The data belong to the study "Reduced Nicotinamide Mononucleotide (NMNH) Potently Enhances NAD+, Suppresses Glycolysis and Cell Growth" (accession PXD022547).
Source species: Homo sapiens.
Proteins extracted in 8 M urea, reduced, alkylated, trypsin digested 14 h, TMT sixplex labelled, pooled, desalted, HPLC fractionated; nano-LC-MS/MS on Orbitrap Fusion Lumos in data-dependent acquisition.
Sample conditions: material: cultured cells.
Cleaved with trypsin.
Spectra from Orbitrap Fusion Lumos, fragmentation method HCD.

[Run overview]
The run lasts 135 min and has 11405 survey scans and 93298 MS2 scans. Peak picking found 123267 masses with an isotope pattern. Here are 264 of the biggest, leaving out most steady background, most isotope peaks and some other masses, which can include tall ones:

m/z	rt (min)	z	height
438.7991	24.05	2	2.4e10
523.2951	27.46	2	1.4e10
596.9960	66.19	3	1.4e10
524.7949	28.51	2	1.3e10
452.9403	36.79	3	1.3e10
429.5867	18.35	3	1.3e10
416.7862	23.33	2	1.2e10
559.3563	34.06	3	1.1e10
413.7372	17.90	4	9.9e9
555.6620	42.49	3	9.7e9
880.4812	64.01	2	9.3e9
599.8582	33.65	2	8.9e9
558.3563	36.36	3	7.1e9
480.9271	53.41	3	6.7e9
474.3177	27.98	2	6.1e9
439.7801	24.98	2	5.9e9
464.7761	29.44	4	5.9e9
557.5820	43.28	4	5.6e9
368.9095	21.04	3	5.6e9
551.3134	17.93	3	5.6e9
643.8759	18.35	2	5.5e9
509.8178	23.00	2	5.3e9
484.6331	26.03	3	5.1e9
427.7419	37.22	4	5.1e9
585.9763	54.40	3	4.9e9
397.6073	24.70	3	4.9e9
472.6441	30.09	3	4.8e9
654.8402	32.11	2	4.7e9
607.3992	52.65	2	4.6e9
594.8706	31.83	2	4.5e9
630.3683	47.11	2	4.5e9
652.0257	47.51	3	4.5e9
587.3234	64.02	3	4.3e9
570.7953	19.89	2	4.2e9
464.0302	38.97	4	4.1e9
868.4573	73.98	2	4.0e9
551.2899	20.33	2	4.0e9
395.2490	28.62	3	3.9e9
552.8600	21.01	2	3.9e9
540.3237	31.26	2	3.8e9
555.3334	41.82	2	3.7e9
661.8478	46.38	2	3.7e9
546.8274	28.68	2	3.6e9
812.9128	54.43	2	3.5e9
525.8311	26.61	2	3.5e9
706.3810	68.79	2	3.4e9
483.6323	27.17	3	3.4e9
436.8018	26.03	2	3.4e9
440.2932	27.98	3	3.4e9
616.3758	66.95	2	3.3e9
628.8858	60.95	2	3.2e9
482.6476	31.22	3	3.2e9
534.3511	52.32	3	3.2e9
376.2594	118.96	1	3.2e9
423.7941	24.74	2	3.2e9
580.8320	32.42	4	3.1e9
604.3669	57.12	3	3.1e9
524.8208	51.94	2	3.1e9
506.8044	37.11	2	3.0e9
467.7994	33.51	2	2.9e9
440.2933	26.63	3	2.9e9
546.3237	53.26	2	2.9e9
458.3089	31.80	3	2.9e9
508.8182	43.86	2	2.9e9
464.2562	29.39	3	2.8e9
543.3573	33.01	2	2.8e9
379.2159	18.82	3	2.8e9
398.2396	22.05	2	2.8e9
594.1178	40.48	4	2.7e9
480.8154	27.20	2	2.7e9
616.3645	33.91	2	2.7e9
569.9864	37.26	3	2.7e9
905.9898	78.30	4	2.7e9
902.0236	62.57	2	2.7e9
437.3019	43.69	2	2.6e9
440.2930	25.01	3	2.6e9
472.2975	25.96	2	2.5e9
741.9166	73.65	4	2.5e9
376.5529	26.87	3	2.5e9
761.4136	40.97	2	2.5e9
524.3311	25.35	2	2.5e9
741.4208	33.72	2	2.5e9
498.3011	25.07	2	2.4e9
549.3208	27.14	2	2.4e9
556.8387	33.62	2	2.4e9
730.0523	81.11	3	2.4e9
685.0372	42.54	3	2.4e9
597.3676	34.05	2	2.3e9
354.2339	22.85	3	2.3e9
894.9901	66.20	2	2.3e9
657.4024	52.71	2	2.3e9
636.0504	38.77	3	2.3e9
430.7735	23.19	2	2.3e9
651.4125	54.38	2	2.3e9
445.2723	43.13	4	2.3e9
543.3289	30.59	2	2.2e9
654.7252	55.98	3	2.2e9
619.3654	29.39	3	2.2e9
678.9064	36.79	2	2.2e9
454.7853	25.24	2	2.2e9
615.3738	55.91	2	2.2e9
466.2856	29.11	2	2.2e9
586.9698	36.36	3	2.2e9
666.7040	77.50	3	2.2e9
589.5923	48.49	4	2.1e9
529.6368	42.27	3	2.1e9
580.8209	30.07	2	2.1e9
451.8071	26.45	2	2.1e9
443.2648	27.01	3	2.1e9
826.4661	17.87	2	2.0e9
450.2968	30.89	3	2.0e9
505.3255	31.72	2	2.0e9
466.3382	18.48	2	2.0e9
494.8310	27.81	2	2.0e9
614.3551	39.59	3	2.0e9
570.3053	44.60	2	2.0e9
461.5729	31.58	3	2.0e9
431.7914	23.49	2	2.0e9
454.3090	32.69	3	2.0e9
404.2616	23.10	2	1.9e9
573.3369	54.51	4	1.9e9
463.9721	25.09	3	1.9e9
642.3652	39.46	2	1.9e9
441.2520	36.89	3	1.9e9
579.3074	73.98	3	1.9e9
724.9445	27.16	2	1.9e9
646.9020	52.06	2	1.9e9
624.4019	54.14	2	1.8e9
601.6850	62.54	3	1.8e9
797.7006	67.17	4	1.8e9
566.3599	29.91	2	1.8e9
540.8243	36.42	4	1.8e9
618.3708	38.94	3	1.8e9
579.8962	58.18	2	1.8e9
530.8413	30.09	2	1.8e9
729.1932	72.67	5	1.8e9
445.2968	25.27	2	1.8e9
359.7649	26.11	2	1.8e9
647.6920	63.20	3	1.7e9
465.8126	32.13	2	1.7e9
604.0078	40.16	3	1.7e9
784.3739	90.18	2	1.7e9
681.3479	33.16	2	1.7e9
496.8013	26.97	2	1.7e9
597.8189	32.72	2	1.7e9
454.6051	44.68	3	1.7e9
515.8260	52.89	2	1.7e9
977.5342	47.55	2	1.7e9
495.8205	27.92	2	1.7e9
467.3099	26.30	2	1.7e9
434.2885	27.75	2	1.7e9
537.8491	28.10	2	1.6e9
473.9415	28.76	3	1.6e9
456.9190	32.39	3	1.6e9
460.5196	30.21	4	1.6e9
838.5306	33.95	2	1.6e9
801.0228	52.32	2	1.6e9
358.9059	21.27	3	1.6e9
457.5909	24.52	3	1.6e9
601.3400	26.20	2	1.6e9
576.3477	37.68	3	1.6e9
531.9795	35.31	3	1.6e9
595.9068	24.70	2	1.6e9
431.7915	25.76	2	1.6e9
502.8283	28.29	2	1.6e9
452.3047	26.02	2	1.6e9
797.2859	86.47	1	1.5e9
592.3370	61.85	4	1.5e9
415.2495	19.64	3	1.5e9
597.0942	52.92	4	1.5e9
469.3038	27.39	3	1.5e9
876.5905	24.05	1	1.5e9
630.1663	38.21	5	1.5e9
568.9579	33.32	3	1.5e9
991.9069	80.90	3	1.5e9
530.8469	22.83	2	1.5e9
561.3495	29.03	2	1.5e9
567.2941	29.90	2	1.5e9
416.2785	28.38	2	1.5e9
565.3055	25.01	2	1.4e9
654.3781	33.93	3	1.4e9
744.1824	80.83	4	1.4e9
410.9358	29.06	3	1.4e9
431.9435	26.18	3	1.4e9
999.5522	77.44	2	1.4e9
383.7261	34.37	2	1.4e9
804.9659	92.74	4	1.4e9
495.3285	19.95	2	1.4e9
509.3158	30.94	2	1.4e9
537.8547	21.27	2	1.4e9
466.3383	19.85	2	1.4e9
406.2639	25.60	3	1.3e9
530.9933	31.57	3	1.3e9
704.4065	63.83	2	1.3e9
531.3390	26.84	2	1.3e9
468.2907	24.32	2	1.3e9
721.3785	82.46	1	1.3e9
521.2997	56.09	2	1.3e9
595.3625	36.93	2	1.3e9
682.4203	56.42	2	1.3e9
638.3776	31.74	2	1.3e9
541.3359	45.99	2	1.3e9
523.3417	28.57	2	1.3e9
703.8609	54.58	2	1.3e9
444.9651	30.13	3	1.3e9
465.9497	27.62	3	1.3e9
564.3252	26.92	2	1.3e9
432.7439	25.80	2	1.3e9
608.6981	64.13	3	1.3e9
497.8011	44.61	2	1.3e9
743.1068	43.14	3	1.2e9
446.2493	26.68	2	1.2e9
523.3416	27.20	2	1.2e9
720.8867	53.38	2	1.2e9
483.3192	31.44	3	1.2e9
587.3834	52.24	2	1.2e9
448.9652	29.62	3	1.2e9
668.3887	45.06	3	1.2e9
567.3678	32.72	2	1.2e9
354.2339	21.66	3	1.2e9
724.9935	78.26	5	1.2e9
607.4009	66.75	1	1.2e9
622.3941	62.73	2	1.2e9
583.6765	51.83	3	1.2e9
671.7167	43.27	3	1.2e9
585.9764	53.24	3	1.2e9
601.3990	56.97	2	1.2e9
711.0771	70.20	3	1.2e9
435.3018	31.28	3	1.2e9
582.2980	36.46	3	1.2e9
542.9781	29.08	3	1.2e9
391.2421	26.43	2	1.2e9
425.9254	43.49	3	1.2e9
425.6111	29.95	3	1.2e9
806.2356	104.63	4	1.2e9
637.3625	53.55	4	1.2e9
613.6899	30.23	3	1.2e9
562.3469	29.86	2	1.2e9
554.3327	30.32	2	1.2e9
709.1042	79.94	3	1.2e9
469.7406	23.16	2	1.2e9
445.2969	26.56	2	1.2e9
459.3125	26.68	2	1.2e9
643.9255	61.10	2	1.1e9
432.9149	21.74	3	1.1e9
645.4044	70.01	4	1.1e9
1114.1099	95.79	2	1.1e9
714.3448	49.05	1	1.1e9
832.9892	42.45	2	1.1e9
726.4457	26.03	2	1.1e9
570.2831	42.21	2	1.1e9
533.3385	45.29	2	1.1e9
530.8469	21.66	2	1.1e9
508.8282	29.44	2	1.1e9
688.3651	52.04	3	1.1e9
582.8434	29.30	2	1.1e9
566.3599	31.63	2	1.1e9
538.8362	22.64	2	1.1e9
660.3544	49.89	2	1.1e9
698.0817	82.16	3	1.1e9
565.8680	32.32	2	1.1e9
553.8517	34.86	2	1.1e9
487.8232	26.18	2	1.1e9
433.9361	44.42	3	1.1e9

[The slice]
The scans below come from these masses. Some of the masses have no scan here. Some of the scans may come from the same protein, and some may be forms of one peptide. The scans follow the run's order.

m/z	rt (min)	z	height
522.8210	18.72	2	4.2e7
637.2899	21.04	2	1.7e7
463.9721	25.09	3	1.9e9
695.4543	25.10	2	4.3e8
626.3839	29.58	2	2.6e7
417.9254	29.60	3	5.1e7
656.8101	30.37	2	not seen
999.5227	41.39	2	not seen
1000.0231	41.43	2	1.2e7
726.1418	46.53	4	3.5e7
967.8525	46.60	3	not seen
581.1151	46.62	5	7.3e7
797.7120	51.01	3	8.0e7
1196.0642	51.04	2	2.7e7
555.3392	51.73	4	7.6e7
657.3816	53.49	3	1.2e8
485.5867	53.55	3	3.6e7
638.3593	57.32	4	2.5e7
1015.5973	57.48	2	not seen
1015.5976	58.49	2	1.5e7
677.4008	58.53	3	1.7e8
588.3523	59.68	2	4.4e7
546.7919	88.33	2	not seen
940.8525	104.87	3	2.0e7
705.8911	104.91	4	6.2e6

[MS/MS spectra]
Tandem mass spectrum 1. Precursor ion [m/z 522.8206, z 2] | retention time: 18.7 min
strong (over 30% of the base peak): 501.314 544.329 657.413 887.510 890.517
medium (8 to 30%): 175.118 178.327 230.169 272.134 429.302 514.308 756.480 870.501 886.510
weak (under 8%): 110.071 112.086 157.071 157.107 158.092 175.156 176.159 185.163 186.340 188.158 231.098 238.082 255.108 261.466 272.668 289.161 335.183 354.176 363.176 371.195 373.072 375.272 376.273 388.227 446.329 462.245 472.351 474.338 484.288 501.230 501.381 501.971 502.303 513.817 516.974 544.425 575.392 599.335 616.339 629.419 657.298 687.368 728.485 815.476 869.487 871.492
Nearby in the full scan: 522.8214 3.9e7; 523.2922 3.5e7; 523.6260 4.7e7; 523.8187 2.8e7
Fragment ions: 175.118 -> y1 +R, 289.161 -> y2 +N, 388.227 -> y3 +V, 501.314 -> y4 +L, 616.339 -> y5 +D, 429.302 -> b2 +K[TMT6plex]A, 544.329 -> b3 +D, 657.413 -> b4 +L, 756.480 -> b5 +V, 157.107 -> y1-H2O, 158.092 -> y1-NH3, 272.134 -> y2-NH3, 484.288 -> y4-NH3, 335.183 -> y6-H2O 2+, 629.419 -> a4, 728.485 -> a5, 513.817 -> parent-H2O 2+, 514.308 -> parent-NH3 2+, 112.086 -> imm R-NH3, 230.169 -> whole tag
Top hit: K[TMT6plex]ADLVNR
Probability correct: 0.50
Close rivals: [TMT6plex]-KADLVNR (prob. 0.45)
Localization is not certain.
From: Programmed cell death 6-interacting protein (PDCD6IP, Q8WUM4)

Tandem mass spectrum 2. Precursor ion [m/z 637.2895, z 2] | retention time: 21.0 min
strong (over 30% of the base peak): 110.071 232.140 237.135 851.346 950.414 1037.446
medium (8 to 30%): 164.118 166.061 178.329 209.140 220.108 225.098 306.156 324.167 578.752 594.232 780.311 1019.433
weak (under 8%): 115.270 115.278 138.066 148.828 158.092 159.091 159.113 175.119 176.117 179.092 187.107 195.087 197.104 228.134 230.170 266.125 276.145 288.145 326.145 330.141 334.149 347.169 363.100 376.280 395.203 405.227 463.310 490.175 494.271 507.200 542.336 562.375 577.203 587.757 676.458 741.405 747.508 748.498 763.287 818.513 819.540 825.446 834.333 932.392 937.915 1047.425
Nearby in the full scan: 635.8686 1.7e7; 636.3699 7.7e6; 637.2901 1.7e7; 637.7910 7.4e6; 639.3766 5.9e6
Fragment ions: 175.119 -> y1 +R, 232.140 -> y2 +G, 347.169 -> y3 +D, 507.200 -> y4 +C[Carbamidomethyl], 594.232 -> y5 +S, 780.311 -> y6 +W, 851.346 -> y7 +A, 950.414 -> y8 +V, 1037.446 -> y9 +S, 587.757 -> y10 2+ +H, 237.135 -> b2 +VH, 324.167 -> b3 +S, 494.271 -> b5 +VA, 158.092 -> y1-NH3, 330.141 -> y3-NH3, 490.175 -> y4-NH3, 577.203 -> y5-NH3, 763.287 -> y6-NH3, 1019.433 -> y9-H2O, 578.752 -> y10-H2O 2+, 306.156 -> b3-H2O, 405.227 -> b4-H2O, 209.140 -> a2, 159.113 -> internal SV-CO, 187.107 -> internal SV, 197.104 -> internal HS-CO, 225.098 -> internal HS, 363.100 -> internal SC[Carbamidomethyl]D, 395.203 -> internal HSVA, 110.071 -> imm H, 159.091 -> imm W
Top hit: VHSVAWSC[Carbamidomethyl]DGR
Probability correct: 0.99
Close rivals: none found
From: THO complex subunit 3 (THOC3, Q96J01)

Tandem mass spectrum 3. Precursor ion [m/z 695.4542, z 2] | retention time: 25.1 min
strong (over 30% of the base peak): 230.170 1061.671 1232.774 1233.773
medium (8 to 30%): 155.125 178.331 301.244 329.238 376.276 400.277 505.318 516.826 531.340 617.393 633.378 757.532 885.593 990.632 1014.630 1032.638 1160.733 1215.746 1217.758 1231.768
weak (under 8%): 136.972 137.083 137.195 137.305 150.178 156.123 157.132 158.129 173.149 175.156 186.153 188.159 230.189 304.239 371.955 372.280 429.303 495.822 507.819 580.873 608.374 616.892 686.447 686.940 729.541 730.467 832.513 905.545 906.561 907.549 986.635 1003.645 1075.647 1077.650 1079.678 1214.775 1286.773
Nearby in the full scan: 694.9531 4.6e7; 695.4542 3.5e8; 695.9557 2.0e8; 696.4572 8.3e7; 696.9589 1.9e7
Fragment ions: 376.276 -> y1 +K[TMT6plex], 505.318 -> y2 +E, 990.632 -> y5 +AGK[TMT6plex], 495.822 -> y5 2+, 1061.671 -> y6 +A, 531.340 -> y6 2+, 329.238 -> b1 +[TMT6plex]-V, 400.277 -> b2 +A, 885.593 -> b5 +AGK[TMT6plex], 1014.630 -> b6 +E, 507.819 -> b6 2+, 301.244 -> a1, 372.280 -> a2, 986.635 -> a6, 686.447 -> parent-H2O 2+, 686.940 -> parent-NH3 2+, 230.170 -> whole tag
Top hit: [TMT6plex]-VAAGK[TMT6plex]EK[TMT6plex]
Probability correct: 0.60
Close rivals: none found
From: Dual E2 ubiquitin-conjugating enzyme/E3 ubiquitin-protein ligase BIRC6 (BIRC6, Q9NR09), if the peptide is right

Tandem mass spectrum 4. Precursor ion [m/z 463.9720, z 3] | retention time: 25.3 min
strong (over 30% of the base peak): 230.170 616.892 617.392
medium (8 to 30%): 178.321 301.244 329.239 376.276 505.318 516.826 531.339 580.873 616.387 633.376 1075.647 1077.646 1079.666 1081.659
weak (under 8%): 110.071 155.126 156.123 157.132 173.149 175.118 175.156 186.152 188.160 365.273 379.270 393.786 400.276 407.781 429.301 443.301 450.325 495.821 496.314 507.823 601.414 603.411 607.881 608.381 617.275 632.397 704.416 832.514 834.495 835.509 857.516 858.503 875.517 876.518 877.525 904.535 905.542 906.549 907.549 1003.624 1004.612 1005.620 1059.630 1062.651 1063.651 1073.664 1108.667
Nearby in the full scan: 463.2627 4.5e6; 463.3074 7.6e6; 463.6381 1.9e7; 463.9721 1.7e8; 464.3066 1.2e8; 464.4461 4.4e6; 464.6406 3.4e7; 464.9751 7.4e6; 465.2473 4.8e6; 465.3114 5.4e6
Fragment ions: 376.276 -> y1 +K[TMT6plex], 505.318 -> y2 +E, 495.821 -> y5 2+ +AGK[TMT6plex], 531.339 -> y6 2+ +A, 329.239 -> b1 +[TMT6plex]-V, 400.276 -> b2 +A, 443.301 -> b5 2+ +AGK[TMT6plex], 507.823 -> b6 2+ +E, 301.244 -> a1, 230.170 -> whole tag
Top hit: [TMT6plex]-VAAGK[TMT6plex]EK[TMT6plex]
Probability correct: 0.80
Close rivals: none found
From: Dual E2 ubiquitin-conjugating enzyme/E3 ubiquitin-protein ligase BIRC6 (BIRC6, Q9NR09), if the peptide is right

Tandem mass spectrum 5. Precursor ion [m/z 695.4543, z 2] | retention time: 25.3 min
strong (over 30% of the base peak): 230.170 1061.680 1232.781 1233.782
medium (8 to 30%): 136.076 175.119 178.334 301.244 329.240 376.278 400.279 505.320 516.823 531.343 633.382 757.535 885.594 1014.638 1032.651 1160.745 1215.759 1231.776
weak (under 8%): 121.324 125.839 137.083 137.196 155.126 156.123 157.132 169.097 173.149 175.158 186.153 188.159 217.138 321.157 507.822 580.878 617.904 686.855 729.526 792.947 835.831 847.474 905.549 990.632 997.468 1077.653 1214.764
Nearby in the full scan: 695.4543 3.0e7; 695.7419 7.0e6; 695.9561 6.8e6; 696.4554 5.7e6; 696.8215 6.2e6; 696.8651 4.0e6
Fragment ions: 376.278 -> y1 +K[TMT6plex], 505.320 -> y2 +E, 990.632 -> y5 +AGK[TMT6plex], 1061.680 -> y6 +A, 531.343 -> y6 2+, 329.240 -> b1 +[TMT6plex]-V, 400.279 -> b2 +A, 885.594 -> b5 +AGK[TMT6plex], 1014.638 -> b6 +E, 507.822 -> b6 2+, 301.244 -> a1, 230.170 -> whole tag
Top hit: [TMT6plex]-VAAGK[TMT6plex]EK[TMT6plex]
Probability correct: 0.70
Close rivals: none found
From: Dual E2 ubiquitin-conjugating enzyme/E3 ubiquitin-protein ligase BIRC6 (BIRC6, Q9NR09), if the peptide is right

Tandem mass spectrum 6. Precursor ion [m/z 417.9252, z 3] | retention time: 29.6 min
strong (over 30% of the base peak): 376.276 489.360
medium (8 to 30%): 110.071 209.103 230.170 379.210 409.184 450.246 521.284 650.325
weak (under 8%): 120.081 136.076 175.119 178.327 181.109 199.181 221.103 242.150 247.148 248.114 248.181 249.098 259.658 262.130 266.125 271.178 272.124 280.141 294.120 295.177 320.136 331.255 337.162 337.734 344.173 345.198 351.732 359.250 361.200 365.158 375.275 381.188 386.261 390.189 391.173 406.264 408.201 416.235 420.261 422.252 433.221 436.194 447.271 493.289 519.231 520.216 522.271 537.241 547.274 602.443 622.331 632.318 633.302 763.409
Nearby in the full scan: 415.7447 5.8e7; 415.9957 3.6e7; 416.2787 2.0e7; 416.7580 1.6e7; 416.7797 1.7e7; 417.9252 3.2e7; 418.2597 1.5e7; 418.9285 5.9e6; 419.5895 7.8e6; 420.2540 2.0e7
Fragment ions: 376.276 -> y1 +K[TMT6plex], 489.360 -> y2 +I, 602.443 -> y3 +L, 242.150 -> b2 +LQ, 379.210 -> b3 +H, 450.246 -> b4 +A, 521.284 -> b5 +A, 650.325 -> b6 +E, 763.409 -> b7 +L, 359.250 -> y1-NH3, 361.200 -> b3-H2O, 433.221 -> b4-NH3, 632.318 -> b6-H2O, 633.302 -> b6-NH3, 422.252 -> a4, 493.289 -> a5, 622.331 -> a6, 181.109 -> internal HA-CO, 209.103 -> internal HA, 266.125 -> internal QH, 272.124 -> internal AAE, 280.141 -> internal HAA, 337.162 -> internal QHA, 408.201 -> internal QHAA, 409.184 -> internal HAAE, 110.071 -> imm H, 230.170 -> whole tag
Top hit: LQHAAELIK[TMT6plex]
Probability correct: 0.99
Close rivals: none found
From: Programmed cell death 6-interacting protein (PDCD6IP, Q8WUM4)

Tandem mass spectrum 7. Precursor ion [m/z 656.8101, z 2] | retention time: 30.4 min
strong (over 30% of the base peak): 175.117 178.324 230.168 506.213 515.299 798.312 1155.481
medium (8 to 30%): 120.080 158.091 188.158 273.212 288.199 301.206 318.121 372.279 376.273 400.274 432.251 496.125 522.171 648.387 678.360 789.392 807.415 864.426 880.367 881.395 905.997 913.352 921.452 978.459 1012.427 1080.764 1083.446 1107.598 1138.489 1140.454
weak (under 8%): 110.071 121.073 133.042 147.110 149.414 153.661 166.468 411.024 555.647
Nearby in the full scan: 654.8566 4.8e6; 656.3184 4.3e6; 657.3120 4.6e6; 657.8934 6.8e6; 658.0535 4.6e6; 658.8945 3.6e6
Fragment ions: 175.117 -> y1 +R, 506.213 -> y5, 798.312 -> y7 +YE, 913.352 -> y8 +D, 400.274 -> b2 +[TMT6plex]-GL, 515.299 -> b3 +D, 678.360 -> b4 +Y, 807.415 -> b5 +E, 864.426 -> b6 +G, 921.452 -> b7 +G, 978.459 -> b8 +G, 1138.489 -> b9 +C[Carbamidomethyl], 158.091 -> y1-NH3, 318.121 -> y2-NH3, 789.392 -> b5-H2O, 372.279 -> a2, 133.042 -> imm C(cam), 230.168 -> whole tag
Top hit: [TMT6plex]-GLDYEGGGC[Carbamidomethyl]R
Probability correct: 0.99
Close rivals: none found
From: Multifunctional procollagen lysine hydroxylase and glycosyltransferase LH3 (PLOD3, O60568)

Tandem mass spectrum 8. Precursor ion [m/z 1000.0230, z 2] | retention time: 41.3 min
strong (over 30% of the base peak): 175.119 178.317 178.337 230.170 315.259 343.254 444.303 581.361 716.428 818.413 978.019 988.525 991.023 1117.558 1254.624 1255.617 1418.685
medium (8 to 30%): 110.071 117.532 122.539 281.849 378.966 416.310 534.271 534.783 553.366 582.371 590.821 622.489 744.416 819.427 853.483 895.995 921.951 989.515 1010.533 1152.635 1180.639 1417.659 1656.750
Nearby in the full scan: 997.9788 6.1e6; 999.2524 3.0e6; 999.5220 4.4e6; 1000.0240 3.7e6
Fragment ions: 175.119 -> y1 +R, 818.413 -> y7, 988.525 -> y9 +GL, 1117.558 -> y10 +E, 1254.624 -> y11 +H, 1417.659 -> y12 +Y, 343.254 -> b1 +[TMT6plex]-L, 444.303 -> b2 +T, 581.361 -> b3 +H, 744.416 -> b4 +Y, 1010.533 -> b6 +HE, 534.271 -> b7 2+ +G, 1180.639 -> b8 +L, 590.821 -> b8 2+, 315.259 -> a1, 416.310 -> a2, 553.366 -> a3, 716.428 -> a4, 1152.635 -> a8, 991.023 -> parent-NH3 2+, 110.071 -> imm H, 230.170 -> whole tag, 1255.617 -> y11 isotope
Top hit: [TMT6plex]-LTHYHEGLPTTWGTR isolated at M+1
Probability correct: 0.99
Close rivals: none found
From: Multifunctional procollagen lysine hydroxylase and glycosyltransferase LH3 (PLOD3, O60568)

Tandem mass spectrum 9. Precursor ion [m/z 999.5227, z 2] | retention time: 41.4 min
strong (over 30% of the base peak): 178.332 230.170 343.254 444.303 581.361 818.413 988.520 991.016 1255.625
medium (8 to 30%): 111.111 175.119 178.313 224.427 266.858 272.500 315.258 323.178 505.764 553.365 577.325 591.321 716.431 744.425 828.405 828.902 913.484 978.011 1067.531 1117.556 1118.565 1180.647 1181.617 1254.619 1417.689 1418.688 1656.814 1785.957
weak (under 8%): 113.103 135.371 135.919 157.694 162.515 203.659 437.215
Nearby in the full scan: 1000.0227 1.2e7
Fragment ions: 175.119 -> y1 +R, 818.413 -> y7, 988.520 -> y9 +GL, 1117.556 -> y10 +E, 1254.619 -> y11 +H, 1417.689 -> y12 +Y, 828.405 -> y14 2+ +TH, 343.254 -> b1 +[TMT6plex]-L, 444.303 -> b2 +T, 581.361 -> b3 +H, 744.425 -> b4 +Y, 1067.531 -> b7 +HEG, 1180.647 -> b8 +L, 913.484 -> y8-H2O, 315.258 -> a1, 553.365 -> a3, 716.431 -> a4, 991.016 -> parent-NH3 2+, 437.215 -> internal HEGL, 230.170 -> whole tag, 828.902 -> y14 2+ isotope, 1255.625 -> y11 isotope, 1418.688 -> y12 isotope
Top hit: [TMT6plex]-LTHYHEGLPTTWGTR
Probability correct: 0.99
Close rivals: none found
From: Multifunctional procollagen lysine hydroxylase and glycosyltransferase LH3 (PLOD3, O60568)

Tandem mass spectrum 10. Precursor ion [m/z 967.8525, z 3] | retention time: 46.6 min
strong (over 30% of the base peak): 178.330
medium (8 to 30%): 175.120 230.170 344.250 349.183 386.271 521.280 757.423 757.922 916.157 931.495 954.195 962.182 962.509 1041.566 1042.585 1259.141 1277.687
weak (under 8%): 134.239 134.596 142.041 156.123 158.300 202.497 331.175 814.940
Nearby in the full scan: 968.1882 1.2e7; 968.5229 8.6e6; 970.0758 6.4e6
Fragment ions: 175.120 -> y1 +R, 349.183 -> y3 +SS, 521.280 -> y7 2+, 757.423 -> y9 2+ +K[TMT6plex]D, 814.940 -> y10 2+ +D, 386.271 -> b1 +[TMT6plex]-R, 331.175 -> y3-H2O, 962.182 -> parent-NH3 3+, 230.170 -> whole tag, 757.922 -> y9 2+ isotope, 962.509 -> parent-NH3 3+ isotope
Top hit: [TMT6plex]-RPLLAFAC[Carbamidomethyl]DDK[TMT6plex]DGK[TMT6plex]YDSSR
Probability correct: 0.90
Close rivals: none found
From: THO complex subunit 3 (THOC3, Q96J01)

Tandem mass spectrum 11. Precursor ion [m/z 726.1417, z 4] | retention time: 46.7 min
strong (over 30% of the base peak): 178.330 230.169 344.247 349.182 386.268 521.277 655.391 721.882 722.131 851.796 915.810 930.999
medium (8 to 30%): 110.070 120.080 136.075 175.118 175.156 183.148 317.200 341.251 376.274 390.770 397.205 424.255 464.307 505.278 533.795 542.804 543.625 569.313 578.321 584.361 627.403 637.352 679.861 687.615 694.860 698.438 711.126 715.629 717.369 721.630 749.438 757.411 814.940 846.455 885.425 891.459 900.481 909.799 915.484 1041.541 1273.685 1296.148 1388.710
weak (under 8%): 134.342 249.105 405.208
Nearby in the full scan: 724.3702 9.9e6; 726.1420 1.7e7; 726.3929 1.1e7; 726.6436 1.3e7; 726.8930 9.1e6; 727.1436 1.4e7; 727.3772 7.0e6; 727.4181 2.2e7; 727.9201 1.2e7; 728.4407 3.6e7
Same neutral mass as scan 10, at another charge and at about the same time. The peaks in common include that scan's b1, y1, y3, y7 2+, y9 2+ and y10 2+.
Fragment ions: 175.118 -> y1 +R, 349.182 -> y3 +SS, 1041.541 -> y7, 521.277 -> y7 2+, 757.411 -> y9 2+ +K[TMT6plex]D, 505.278 -> y9 3+, 814.940 -> y10 2+ +D, 543.625 -> y10 3+, 386.268 -> b1 +[TMT6plex]-R, 390.770 -> b5 2+, 464.307 -> b6 2+ +F, 1273.685 -> b9 +AC[Carbamidomethyl]D, 637.352 -> b9 2+, 1388.710 -> b10 +D, 694.860 -> b10 2+, 930.999 -> b12 2+ +K[TMT6plex]D, 851.796 -> b16 3+, 721.630 -> parent-H2O 4+, 721.882 -> parent-NH3 4+, 120.080 -> imm F, 136.075 -> imm Y, 230.169 -> whole tag, 722.131 -> parent-NH3 4+ isotope
Top hit: [TMT6plex]-RPLLAFAC[Carbamidomethyl]DDK[TMT6plex]DGK[TMT6plex]YDSSR
Probability correct: 0.90
Close rivals: none found
From: THO complex subunit 3 (THOC3, Q96J01)

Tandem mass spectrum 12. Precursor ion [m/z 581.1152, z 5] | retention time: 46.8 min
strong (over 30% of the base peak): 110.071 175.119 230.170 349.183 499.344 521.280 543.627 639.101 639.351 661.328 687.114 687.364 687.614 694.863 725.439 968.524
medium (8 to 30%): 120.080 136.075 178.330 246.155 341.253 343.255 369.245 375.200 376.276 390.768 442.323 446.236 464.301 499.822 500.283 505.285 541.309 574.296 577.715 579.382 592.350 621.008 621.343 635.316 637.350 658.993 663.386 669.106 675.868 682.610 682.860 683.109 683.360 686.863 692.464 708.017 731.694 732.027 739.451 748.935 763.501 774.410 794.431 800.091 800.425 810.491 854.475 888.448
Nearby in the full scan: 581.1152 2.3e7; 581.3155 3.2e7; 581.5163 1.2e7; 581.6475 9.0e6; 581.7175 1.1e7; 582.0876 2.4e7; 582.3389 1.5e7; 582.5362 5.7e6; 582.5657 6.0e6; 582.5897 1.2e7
The same neutral mass as scan 11, in a different charge state and at about the same time. The peaks in common include that scan's b6 2+, b9 2+, b10 2+, y1, y3, y7 2+, y9 3+ and y10 3+.
Fragment ions: 175.119 -> y1 +R, 349.183 -> y3 +SS, 521.280 -> y7 2+, 505.285 -> y9 3+ +K[TMT6plex]D, 543.627 -> y10 3+ +D, 635.316 -> y12 3+ +C[Carbamidomethyl]D, 658.993 -> y13 3+ +A, 708.017 -> y14 3+ +F, 731.694 -> y15 3+ +A, 390.768 -> b5 2+, 464.301 -> b6 2+ +F, 499.822 -> b7 2+ +A, 637.350 -> b9 2+ +C[Carbamidomethyl]D, 694.863 -> b10 2+ +D, 621.008 -> b12 3+ +K[TMT6plex]D, 579.382 -> b3-NH3, 692.464 -> b4-NH3, 763.501 -> b5-NH3, 577.715 -> parent-NH3 5+, 120.080 -> imm F, 136.075 -> imm Y, 230.170 -> whole tag, 621.343 -> b12 3+ isotope, 732.027 -> y15 3+ isotope
Top hit: [TMT6plex]-RPLLAFAC[Carbamidomethyl]DDK[TMT6plex]DGK[TMT6plex]YDSSR
Probability correct: 0.99
Close rivals: none found
From: THO complex subunit 3 (THOC3, Q96J01)
Probably co-isolated: [TMT6plex]-IVGPEENLSQAEAR [z=3] - 246.155 -> y2, 375.200 -> y3, 442.323 -> b2, 446.236 -> y4, 499.344 -> b3, 574.296 -> y5, 661.328 -> y6, 725.439 -> b5, 774.410 -> y7, 968.524 -> b7

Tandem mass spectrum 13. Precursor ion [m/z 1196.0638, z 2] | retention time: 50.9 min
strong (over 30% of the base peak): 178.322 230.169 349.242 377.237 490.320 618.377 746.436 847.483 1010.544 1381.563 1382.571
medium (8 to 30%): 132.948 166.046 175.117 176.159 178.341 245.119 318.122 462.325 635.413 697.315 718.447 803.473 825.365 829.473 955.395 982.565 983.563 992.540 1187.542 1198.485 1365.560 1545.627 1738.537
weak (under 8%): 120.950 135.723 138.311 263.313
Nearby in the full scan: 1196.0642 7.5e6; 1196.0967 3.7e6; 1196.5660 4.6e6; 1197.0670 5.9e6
Fragment ions: 175.117 -> y1 +R, 825.365 -> y6, 1381.563 -> y12, 377.237 -> b1 +[TMT6plex]-F, 490.320 -> b2 +I, 618.377 -> b3 +Q, 746.436 -> b4 +Q, 847.483 -> b5 +T, 1010.544 -> b6 +Y, 318.122 -> y2-NH3, 829.473 -> b5-H2O, 992.540 -> b6-H2O, 349.242 -> a1, 462.325 -> a2, 1187.542 -> parent-NH3 2+, 230.169 -> whole tag, 1382.571 -> y12 isotope
Top hit: [TMT6plex]-FIQQTYPSGGEEQAQYC[Carbamidomethyl]R
Probability correct: 0.99
Close rivals: none found
From: Programmed cell death 6-interacting protein (PDCD6IP, Q8WUM4)

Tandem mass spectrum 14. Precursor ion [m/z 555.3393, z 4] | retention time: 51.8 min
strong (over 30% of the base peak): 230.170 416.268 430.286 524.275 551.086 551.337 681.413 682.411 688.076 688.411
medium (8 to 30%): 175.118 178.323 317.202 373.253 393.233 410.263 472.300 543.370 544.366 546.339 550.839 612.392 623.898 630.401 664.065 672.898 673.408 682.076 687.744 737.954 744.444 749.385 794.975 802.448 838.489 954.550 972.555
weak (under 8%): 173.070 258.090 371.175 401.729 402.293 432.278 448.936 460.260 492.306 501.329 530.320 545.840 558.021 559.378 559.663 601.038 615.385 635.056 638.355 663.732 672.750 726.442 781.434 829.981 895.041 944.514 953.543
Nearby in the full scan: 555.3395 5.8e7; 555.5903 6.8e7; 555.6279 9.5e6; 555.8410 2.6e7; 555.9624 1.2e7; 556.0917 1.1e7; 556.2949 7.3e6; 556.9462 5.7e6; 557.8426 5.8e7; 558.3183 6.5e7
Fragment ions: 175.118 -> y1 +R, 559.378 -> y5 2+, 373.253 -> y5 3+, 623.898 -> y6 2+ +E, 416.268 -> y6 3+, 681.413 -> y7 2+ +D, 737.954 -> y8 2+ +L, 492.306 -> y8 3+, 794.975 -> y9 2+ +N, 530.320 -> y9 3+, 838.489 -> y10 2+ +S, 895.041 -> y11 2+ +L, 317.202 -> b1 +[TMT6plex]-S, 430.286 -> b2 +L, 543.370 -> b3 +L, 630.401 -> b4 +S, 744.444 -> b5 +N, 972.555 -> b7 +LD, 682.076 -> b12 3+, 501.329 -> y4-NH3 2+, 615.385 -> y6-NH3 2+, 672.898 -> y7-NH3 2+, 829.981 -> y10-NH3 2+, 612.392 -> b4-H2O, 726.442 -> b5-H2O, 954.550 -> b7-H2O, 402.293 -> a2, 550.839 -> parent-H2O 4+, 551.086 -> parent-NH3 4+, 230.170 -> whole tag, 551.337 -> parent-NH3 4+ isotope, 682.411 -> b12 3+ isotope
Top hit: [TMT6plex]-SLLSNLDEVK[TMT6plex]K[TMT6plex]ER
Probability correct: 0.99
Close rivals: none found
From: Programmed cell death 6-interacting protein (PDCD6IP, Q8WUM4)

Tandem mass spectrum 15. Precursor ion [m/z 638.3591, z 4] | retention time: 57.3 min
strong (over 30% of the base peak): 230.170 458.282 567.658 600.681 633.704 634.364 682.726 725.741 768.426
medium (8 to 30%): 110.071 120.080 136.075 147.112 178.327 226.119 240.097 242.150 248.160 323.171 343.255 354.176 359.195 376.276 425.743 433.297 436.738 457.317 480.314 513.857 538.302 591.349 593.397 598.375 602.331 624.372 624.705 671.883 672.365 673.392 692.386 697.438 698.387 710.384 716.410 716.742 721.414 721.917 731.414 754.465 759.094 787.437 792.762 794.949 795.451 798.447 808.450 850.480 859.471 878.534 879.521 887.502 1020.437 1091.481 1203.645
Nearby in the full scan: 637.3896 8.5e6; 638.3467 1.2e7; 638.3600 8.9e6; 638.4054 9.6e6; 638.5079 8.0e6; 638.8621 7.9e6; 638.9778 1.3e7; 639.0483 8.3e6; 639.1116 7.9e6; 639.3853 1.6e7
Fragment ions: nothing assigned
Top hit: no reliable match

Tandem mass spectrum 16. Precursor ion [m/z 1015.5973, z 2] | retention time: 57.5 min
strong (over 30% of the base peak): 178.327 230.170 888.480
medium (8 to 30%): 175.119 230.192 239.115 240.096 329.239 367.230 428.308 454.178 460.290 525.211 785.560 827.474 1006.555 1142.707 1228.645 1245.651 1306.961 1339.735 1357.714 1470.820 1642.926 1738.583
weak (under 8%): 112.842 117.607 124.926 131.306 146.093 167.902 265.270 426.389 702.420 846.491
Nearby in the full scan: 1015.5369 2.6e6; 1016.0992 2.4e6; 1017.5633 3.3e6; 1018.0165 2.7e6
Fragment ions: 175.119 -> y1 +R, 460.290 -> y4 +TIA, 702.420 -> y6 +IE, 888.480 -> y8 +GE, 1245.651 -> y11 +LEN[Deamidated], 329.239 -> b1 +[TMT6plex]-V, 428.308 -> b2 +V, 785.560 -> b3 +K[TMT6plex], 1142.707 -> b6 +LEN[Deamidated], 827.474 -> b11-H2O 2+, 230.170 -> whole tag
Top hit: [TMT6plex]-VVK[TMT6plex]LEN[Deamidated]GEIETIAR
Probability correct: 0.90
Close rivals: none found
From: Adipocyte plasma membrane-associated protein (APMAP, Q9HDC9)

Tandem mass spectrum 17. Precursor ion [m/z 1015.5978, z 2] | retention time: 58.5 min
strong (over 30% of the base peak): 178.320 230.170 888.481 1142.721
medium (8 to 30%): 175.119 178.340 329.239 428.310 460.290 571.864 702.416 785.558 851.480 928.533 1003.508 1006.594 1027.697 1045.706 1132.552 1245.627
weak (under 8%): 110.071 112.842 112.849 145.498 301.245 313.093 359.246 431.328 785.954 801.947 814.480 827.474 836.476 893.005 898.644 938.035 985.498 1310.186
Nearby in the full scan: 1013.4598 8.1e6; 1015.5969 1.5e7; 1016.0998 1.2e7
The same precursor as scan 16. Recurring here: that scan's b2, b3, b6, y1, y4, y6, y8 and y11.
Fragment ions: 175.119 -> y1 +R, 359.246 -> y3 +IA, 460.290 -> y4 +T, 702.416 -> y6 +IE, 888.481 -> y8 +GE, 1003.508 -> y9 +N[Deamidated], 1132.552 -> y10 +E, 1245.627 -> y11 +L, 801.947 -> y12 2+ +K[TMT6plex], 851.480 -> y13 2+ +V, 329.239 -> b1 +[TMT6plex]-V, 428.310 -> b2 +V, 785.558 -> b3 +K[TMT6plex], 898.644 -> b4 +L, 1027.697 -> b5 +E, 1142.721 -> b6 +N[Deamidated], 785.954 -> b10 2+, 836.476 -> b11 2+ +T, 928.533 -> b13 2+ +IA, 985.498 -> y9-H2O, 827.474 -> b11-H2O 2+, 301.245 -> a1, 1006.594 -> parent-H2O 2+, 230.170 -> whole tag
Top hit: [TMT6plex]-VVK[TMT6plex]LEN[Deamidated]GEIETIAR
Probability correct: 0.99
Close rivals: none found
From: Adipocyte plasma membrane-associated protein (APMAP, Q9HDC9)

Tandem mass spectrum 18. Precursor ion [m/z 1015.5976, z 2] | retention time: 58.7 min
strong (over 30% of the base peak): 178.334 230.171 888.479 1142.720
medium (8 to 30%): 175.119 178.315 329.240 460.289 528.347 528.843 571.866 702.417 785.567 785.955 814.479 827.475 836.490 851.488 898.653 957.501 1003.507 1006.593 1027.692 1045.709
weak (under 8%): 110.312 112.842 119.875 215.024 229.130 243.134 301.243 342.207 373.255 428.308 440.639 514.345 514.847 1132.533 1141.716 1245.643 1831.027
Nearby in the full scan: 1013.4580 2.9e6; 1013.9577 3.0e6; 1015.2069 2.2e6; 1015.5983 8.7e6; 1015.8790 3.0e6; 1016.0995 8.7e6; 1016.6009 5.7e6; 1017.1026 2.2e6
The same precursor as scan 17 and at about the same time. The peaks in common include scan 17's b11 2+, y1, y4, y6, y8, y9, y11 and y13 2+.
Fragment ions: 175.119 -> y1 +R, 460.289 -> y4 +TIA, 702.417 -> y6 +IE, 888.479 -> y8 +GE, 1003.507 -> y9 +N[Deamidated], 1245.643 -> y11 +LE, 851.488 -> y13 2+ +VK[TMT6plex], 329.240 -> b1 +[TMT6plex]-V, 428.308 -> b2 +V, 785.567 -> b3 +K[TMT6plex], 898.653 -> b4 +L, 1027.692 -> b5 +E, 1142.720 -> b6 +N[Deamidated], 785.955 -> b10 2+, 836.490 -> b11 2+ +T, 229.130 -> y2-NH3, 827.475 -> b11-H2O 2+, 301.243 -> a1, 1006.593 -> parent-H2O 2+, 243.134 -> internal LE, 230.171 -> whole tag
Top hit: [TMT6plex]-VVK[TMT6plex]LEN[Deamidated]GEIETIAR
Probability correct: 0.99
Close rivals: none found
From: Adipocyte plasma membrane-associated protein (APMAP, Q9HDC9)

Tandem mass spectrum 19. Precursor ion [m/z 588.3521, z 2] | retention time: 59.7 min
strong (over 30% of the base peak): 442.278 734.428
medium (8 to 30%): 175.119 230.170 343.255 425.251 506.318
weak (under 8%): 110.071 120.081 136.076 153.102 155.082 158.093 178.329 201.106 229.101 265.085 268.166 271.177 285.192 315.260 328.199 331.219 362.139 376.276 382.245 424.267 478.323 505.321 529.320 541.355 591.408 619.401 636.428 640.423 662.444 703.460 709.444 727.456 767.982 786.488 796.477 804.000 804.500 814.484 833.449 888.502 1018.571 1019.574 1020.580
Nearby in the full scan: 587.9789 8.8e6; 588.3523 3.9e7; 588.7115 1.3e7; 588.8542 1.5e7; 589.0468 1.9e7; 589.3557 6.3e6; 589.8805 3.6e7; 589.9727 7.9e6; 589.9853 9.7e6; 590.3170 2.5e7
Fragment ions: 175.119 -> y1 +R, 442.278 -> y4 +PGL, 833.449 -> y7 +YLD, 343.255 -> b1 +[TMT6plex]-L, 506.318 -> b2 +Y, 619.401 -> b3 +L, 734.428 -> b4 +D, 888.502 -> b6 +PG, 158.093 -> y1-NH3, 271.177 -> y2-NH3, 328.199 -> y3-NH3, 424.267 -> y4-H2O, 425.251 -> y4-NH3, 315.260 -> a1, 478.323 -> a2, 591.408 -> a3, 155.082 -> internal PG, 268.166 -> internal PGL, 136.076 -> imm Y, 230.170 -> whole tag
Top hit: [TMT6plex]-LYLDPGLR
Probability correct: 0.99
Close rivals: none found
From: Multifunctional procollagen lysine hydroxylase and glycosyltransferase LH3 (PLOD3, O60568)

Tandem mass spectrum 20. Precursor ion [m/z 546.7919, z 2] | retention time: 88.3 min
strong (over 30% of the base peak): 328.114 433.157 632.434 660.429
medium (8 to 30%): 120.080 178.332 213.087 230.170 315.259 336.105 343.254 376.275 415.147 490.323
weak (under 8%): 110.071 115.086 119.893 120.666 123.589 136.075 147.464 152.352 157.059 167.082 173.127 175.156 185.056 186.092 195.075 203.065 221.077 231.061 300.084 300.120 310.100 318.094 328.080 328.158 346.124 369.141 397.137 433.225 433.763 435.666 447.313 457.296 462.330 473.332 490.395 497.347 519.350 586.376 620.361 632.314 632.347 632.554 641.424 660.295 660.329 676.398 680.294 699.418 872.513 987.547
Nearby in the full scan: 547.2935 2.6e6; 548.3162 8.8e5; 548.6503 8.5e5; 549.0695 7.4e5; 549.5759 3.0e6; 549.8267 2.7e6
Fragment ions: 221.077 -> y2 +DS, 336.105 -> y3 +N[Deamidated], 433.157 -> y4 +P, 343.254 -> b1 +[TMT6plex]-L, 490.323 -> b2 +F, 660.429 -> b4 +GL, 872.513 -> b6 +PN[Deamidated], 203.065 -> y2-H2O, 318.094 -> y3-H2O, 415.147 -> y4-H2O, 315.259 -> a1, 462.330 -> a2, 519.350 -> a3, 632.434 -> a4, 213.087 -> internal PN[Deamidated], 231.061 -> internal N[Deamidated]D, 328.114 -> internal PN[Deamidated]D, 120.080 -> imm F, 230.170 -> whole tag
Top hit: [TMT6plex]-LFGLPN[Deamidated]DS
Probability correct: 0.99
Close rivals: none found
From: THO complex subunit 3 (THOC3, Q96J01)

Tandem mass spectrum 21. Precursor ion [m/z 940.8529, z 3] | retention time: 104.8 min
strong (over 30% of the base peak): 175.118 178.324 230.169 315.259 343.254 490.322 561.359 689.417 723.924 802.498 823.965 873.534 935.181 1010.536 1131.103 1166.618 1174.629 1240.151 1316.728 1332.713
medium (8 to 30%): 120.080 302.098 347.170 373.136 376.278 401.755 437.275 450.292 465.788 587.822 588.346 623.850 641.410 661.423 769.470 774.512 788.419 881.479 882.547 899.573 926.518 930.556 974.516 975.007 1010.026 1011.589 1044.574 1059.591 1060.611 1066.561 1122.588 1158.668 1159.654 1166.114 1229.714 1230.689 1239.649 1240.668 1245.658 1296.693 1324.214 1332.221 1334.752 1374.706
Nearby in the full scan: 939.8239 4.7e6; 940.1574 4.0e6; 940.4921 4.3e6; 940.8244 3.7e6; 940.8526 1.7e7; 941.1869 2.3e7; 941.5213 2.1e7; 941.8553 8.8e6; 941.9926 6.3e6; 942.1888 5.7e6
Fragment ions: 175.118 -> y1 +R, 899.573 -> y7, 450.292 -> y7 2+, 588.346 -> y9 2+ +FE, 723.924 -> y12 2+ +ISA, 823.965 -> y14 2+ +AE, 881.479 -> y15 2+ +D, 974.516 -> y17 2+ +GE, 1010.026 -> y18 2+ +A, 1066.561 -> y19 2+ +L, 1166.114 -> y21 2+ +AQ, 1239.649 -> y22 2+ +F, 343.254 -> b1 +[TMT6plex]-L, 490.322 -> b2 +F, 561.359 -> b3 +A, 689.417 -> b4 +Q, 802.498 -> b5 +L, 873.534 -> b6 +A, 930.556 -> b7 +G, 1059.591 -> b8 +E, 1174.629 -> b9 +D, 1245.658 -> b10 +A, 1374.706 -> b11 +E, 641.410 -> y5-NH3, 769.470 -> y6-NH3, 882.547 -> y7-NH3, 1011.589 -> y8-NH3, 1158.668 -> y9-NH3, 1316.728 -> y11-NH3, 315.259 -> a1, 661.423 -> a4, 935.181 -> parent-NH3 3+, 302.098 -> internal GED, 347.170 -> internal FAQ, 373.136 -> internal AGED, 120.080 -> imm F, 230.169 -> whole tag, 1010.536 -> y18 2+ isotope, 1166.618 -> y21 2+ isotope
Top hit: [TMT6plex]-LFAQLAGEDAEISAFELQTILRR
Probability correct: 0.99
Close rivals: none found
From: Calpain-2 catalytic subunit (CAPN2, P17655)

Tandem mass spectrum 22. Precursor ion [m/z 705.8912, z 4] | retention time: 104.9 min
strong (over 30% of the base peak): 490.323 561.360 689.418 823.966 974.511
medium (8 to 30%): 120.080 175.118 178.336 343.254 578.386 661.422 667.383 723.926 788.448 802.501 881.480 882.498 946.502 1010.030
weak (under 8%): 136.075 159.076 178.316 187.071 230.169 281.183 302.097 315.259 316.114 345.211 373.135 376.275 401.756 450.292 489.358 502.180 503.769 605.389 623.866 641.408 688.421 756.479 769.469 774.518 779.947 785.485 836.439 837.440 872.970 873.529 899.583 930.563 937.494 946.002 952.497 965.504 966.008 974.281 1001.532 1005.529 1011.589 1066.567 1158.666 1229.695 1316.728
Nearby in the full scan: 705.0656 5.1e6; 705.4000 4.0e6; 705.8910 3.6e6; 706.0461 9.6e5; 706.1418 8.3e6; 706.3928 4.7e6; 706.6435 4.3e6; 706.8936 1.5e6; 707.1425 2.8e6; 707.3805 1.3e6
The same neutral mass as scan 21, at another charge and at about the same time. Recurring here: that scan's y7, y7 2+, y12 2+, y14 2+, y15 2+, y17 2+, y18 2+ and y19 2+.
Fragment ions: 175.118 -> y1 +R, 899.583 -> y7, 450.292 -> y7 2+, 623.866 -> y10 2+ +AFE, 667.383 -> y11 2+ +S, 723.926 -> y12 2+ +I, 788.448 -> y13 2+ +E, 823.966 -> y14 2+ +A, 881.480 -> y15 2+ +D, 946.002 -> y16 2+ +E, 974.511 -> y17 2+ +G, 1010.030 -> y18 2+ +A, 1066.567 -> y19 2+ +L, 343.254 -> b1 +[TMT6plex]-L, 490.323 -> b2 +F, 561.360 -> b3 +A, 689.418 -> b4 +Q, 802.501 -> b5 +L, 930.563 -> b7 +AG, 641.408 -> y5-NH3, 769.469 -> y6-NH3, 1011.589 -> y8-NH3, 1158.666 -> y9-NH3, 1229.695 -> y10-NH3, 1316.728 -> y11-NH3, 872.970 -> y15-NH3 2+, 937.494 -> y16-NH3 2+, 965.504 -> y17-H2O 2+, 315.259 -> a1, 661.422 -> a4, 159.076 -> internal SA, 187.071 -> internal GE, 302.097 -> internal GED, 316.114 -> internal EDA, 373.135 -> internal AGED, 120.080 -> imm F, 230.169 -> whole tag, 946.502 -> y16 2+ isotope, 966.008 -> y17-H2O 2+ isotope
Top hit: [TMT6plex]-LFAQLAGEDAEISAFELQTILRR
Probability correct: 0.99
Close rivals: none found
From: Calpain-2 catalytic subunit (CAPN2, P17655)

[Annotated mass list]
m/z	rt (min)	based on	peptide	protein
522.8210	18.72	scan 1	K[TMT6plex]ADLVNR (site uncertain)	PDCD6IP
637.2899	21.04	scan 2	VHSVAWSC[Carbamidomethyl]DGR	THOC3
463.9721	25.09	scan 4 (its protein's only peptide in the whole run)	[TMT6plex]-VAAGK[TMT6plex]EK[TMT6plex] (uncertain)	BIRC6, if the peptide is right (rests on one peptide)
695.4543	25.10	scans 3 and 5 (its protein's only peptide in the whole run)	[TMT6plex]-VAAGK[TMT6plex]EK[TMT6plex] (uncertain)	BIRC6, if the peptide is right (rests on one peptide)
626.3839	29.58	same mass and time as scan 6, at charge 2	LQHAAELIK[TMT6plex]	PDCD6IP
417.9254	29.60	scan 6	LQHAAELIK[TMT6plex]	PDCD6IP
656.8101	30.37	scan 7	[TMT6plex]-GLDYEGGGC[Carbamidomethyl]R	PLOD3
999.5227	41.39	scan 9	[TMT6plex]-LTHYHEGLPTTWGTR	PLOD3
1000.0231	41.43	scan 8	[TMT6plex]-LTHYHEGLPTTWGTR isolated at M+1	PLOD3
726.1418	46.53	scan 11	[TMT6plex]-RPLLAFAC[Carbamidomethyl]DDK[TMT6plex]DGK[TMT6plex]YDSSR	THOC3
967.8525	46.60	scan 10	[TMT6plex]-RPLLAFAC[Carbamidomethyl]DDK[TMT6plex]DGK[TMT6plex]YDSSR	THOC3
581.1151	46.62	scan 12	[TMT6plex]-RPLLAFAC[Carbamidomethyl]DDK[TMT6plex]DGK[TMT6plex]YDSSR	THOC3
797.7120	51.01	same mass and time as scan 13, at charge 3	[TMT6plex]-FIQQTYPSGGEEQAQYC[Carbamidomethyl]R	PDCD6IP
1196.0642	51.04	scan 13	[TMT6plex]-FIQQTYPSGGEEQAQYC[Carbamidomethyl]R	PDCD6IP
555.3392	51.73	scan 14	[TMT6plex]-SLLSNLDEVK[TMT6plex]K[TMT6plex]ER	PDCD6IP
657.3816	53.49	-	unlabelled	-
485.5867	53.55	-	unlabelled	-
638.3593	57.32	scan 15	unlabelled	-
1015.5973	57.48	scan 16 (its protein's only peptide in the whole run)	[TMT6plex]-VVK[TMT6plex]LEN[Deamidated]GEIETIAR	APMAP (rests on one peptide)
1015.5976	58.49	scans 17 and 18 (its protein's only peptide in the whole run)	[TMT6plex]-VVK[TMT6plex]LEN[Deamidated]GEIETIAR	APMAP (rests on one peptide)
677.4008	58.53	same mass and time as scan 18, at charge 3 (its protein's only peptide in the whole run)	[TMT6plex]-VVK[TMT6plex]LEN[Deamidated]GEIETIAR	APMAP (rests on one peptide)
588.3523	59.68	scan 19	[TMT6plex]-LYLDPGLR	PLOD3
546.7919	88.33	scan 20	[TMT6plex]-LFGLPN[Deamidated]DS	THOC3
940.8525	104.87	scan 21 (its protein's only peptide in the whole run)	[TMT6plex]-LFAQLAGEDAEISAFELQTILRR	CAPN2 (rests on one peptide)
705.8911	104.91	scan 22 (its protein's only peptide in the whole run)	[TMT6plex]-LFAQLAGEDAEISAFELQTILRR	CAPN2 (rests on one peptide)

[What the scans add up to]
- Scans 1, 6, 13 and 14: 4 peptides of Programmed cell death 6-interacting protein (PDCD6IP, Q8WUM4). These scans cover residues 24-41, 277-285, 374-380 and 554-566 of its 868 residues.
- Scans 2, 10, 11, 12 and 20: 3 peptides of THO complex subunit 3 (THOC3, Q96J01). These scans cover residues 58-68, 319-337 and 344-351 of its 351 residues.
- Scans 7, 8, 9 and 19: 3 peptides of Multifunctional procollagen lysine hydroxylase and glycosyltransferase LH3 (PLOD3, O60568). These scans cover residues 198-205, 683-692 and 715-729 of its 738 residues.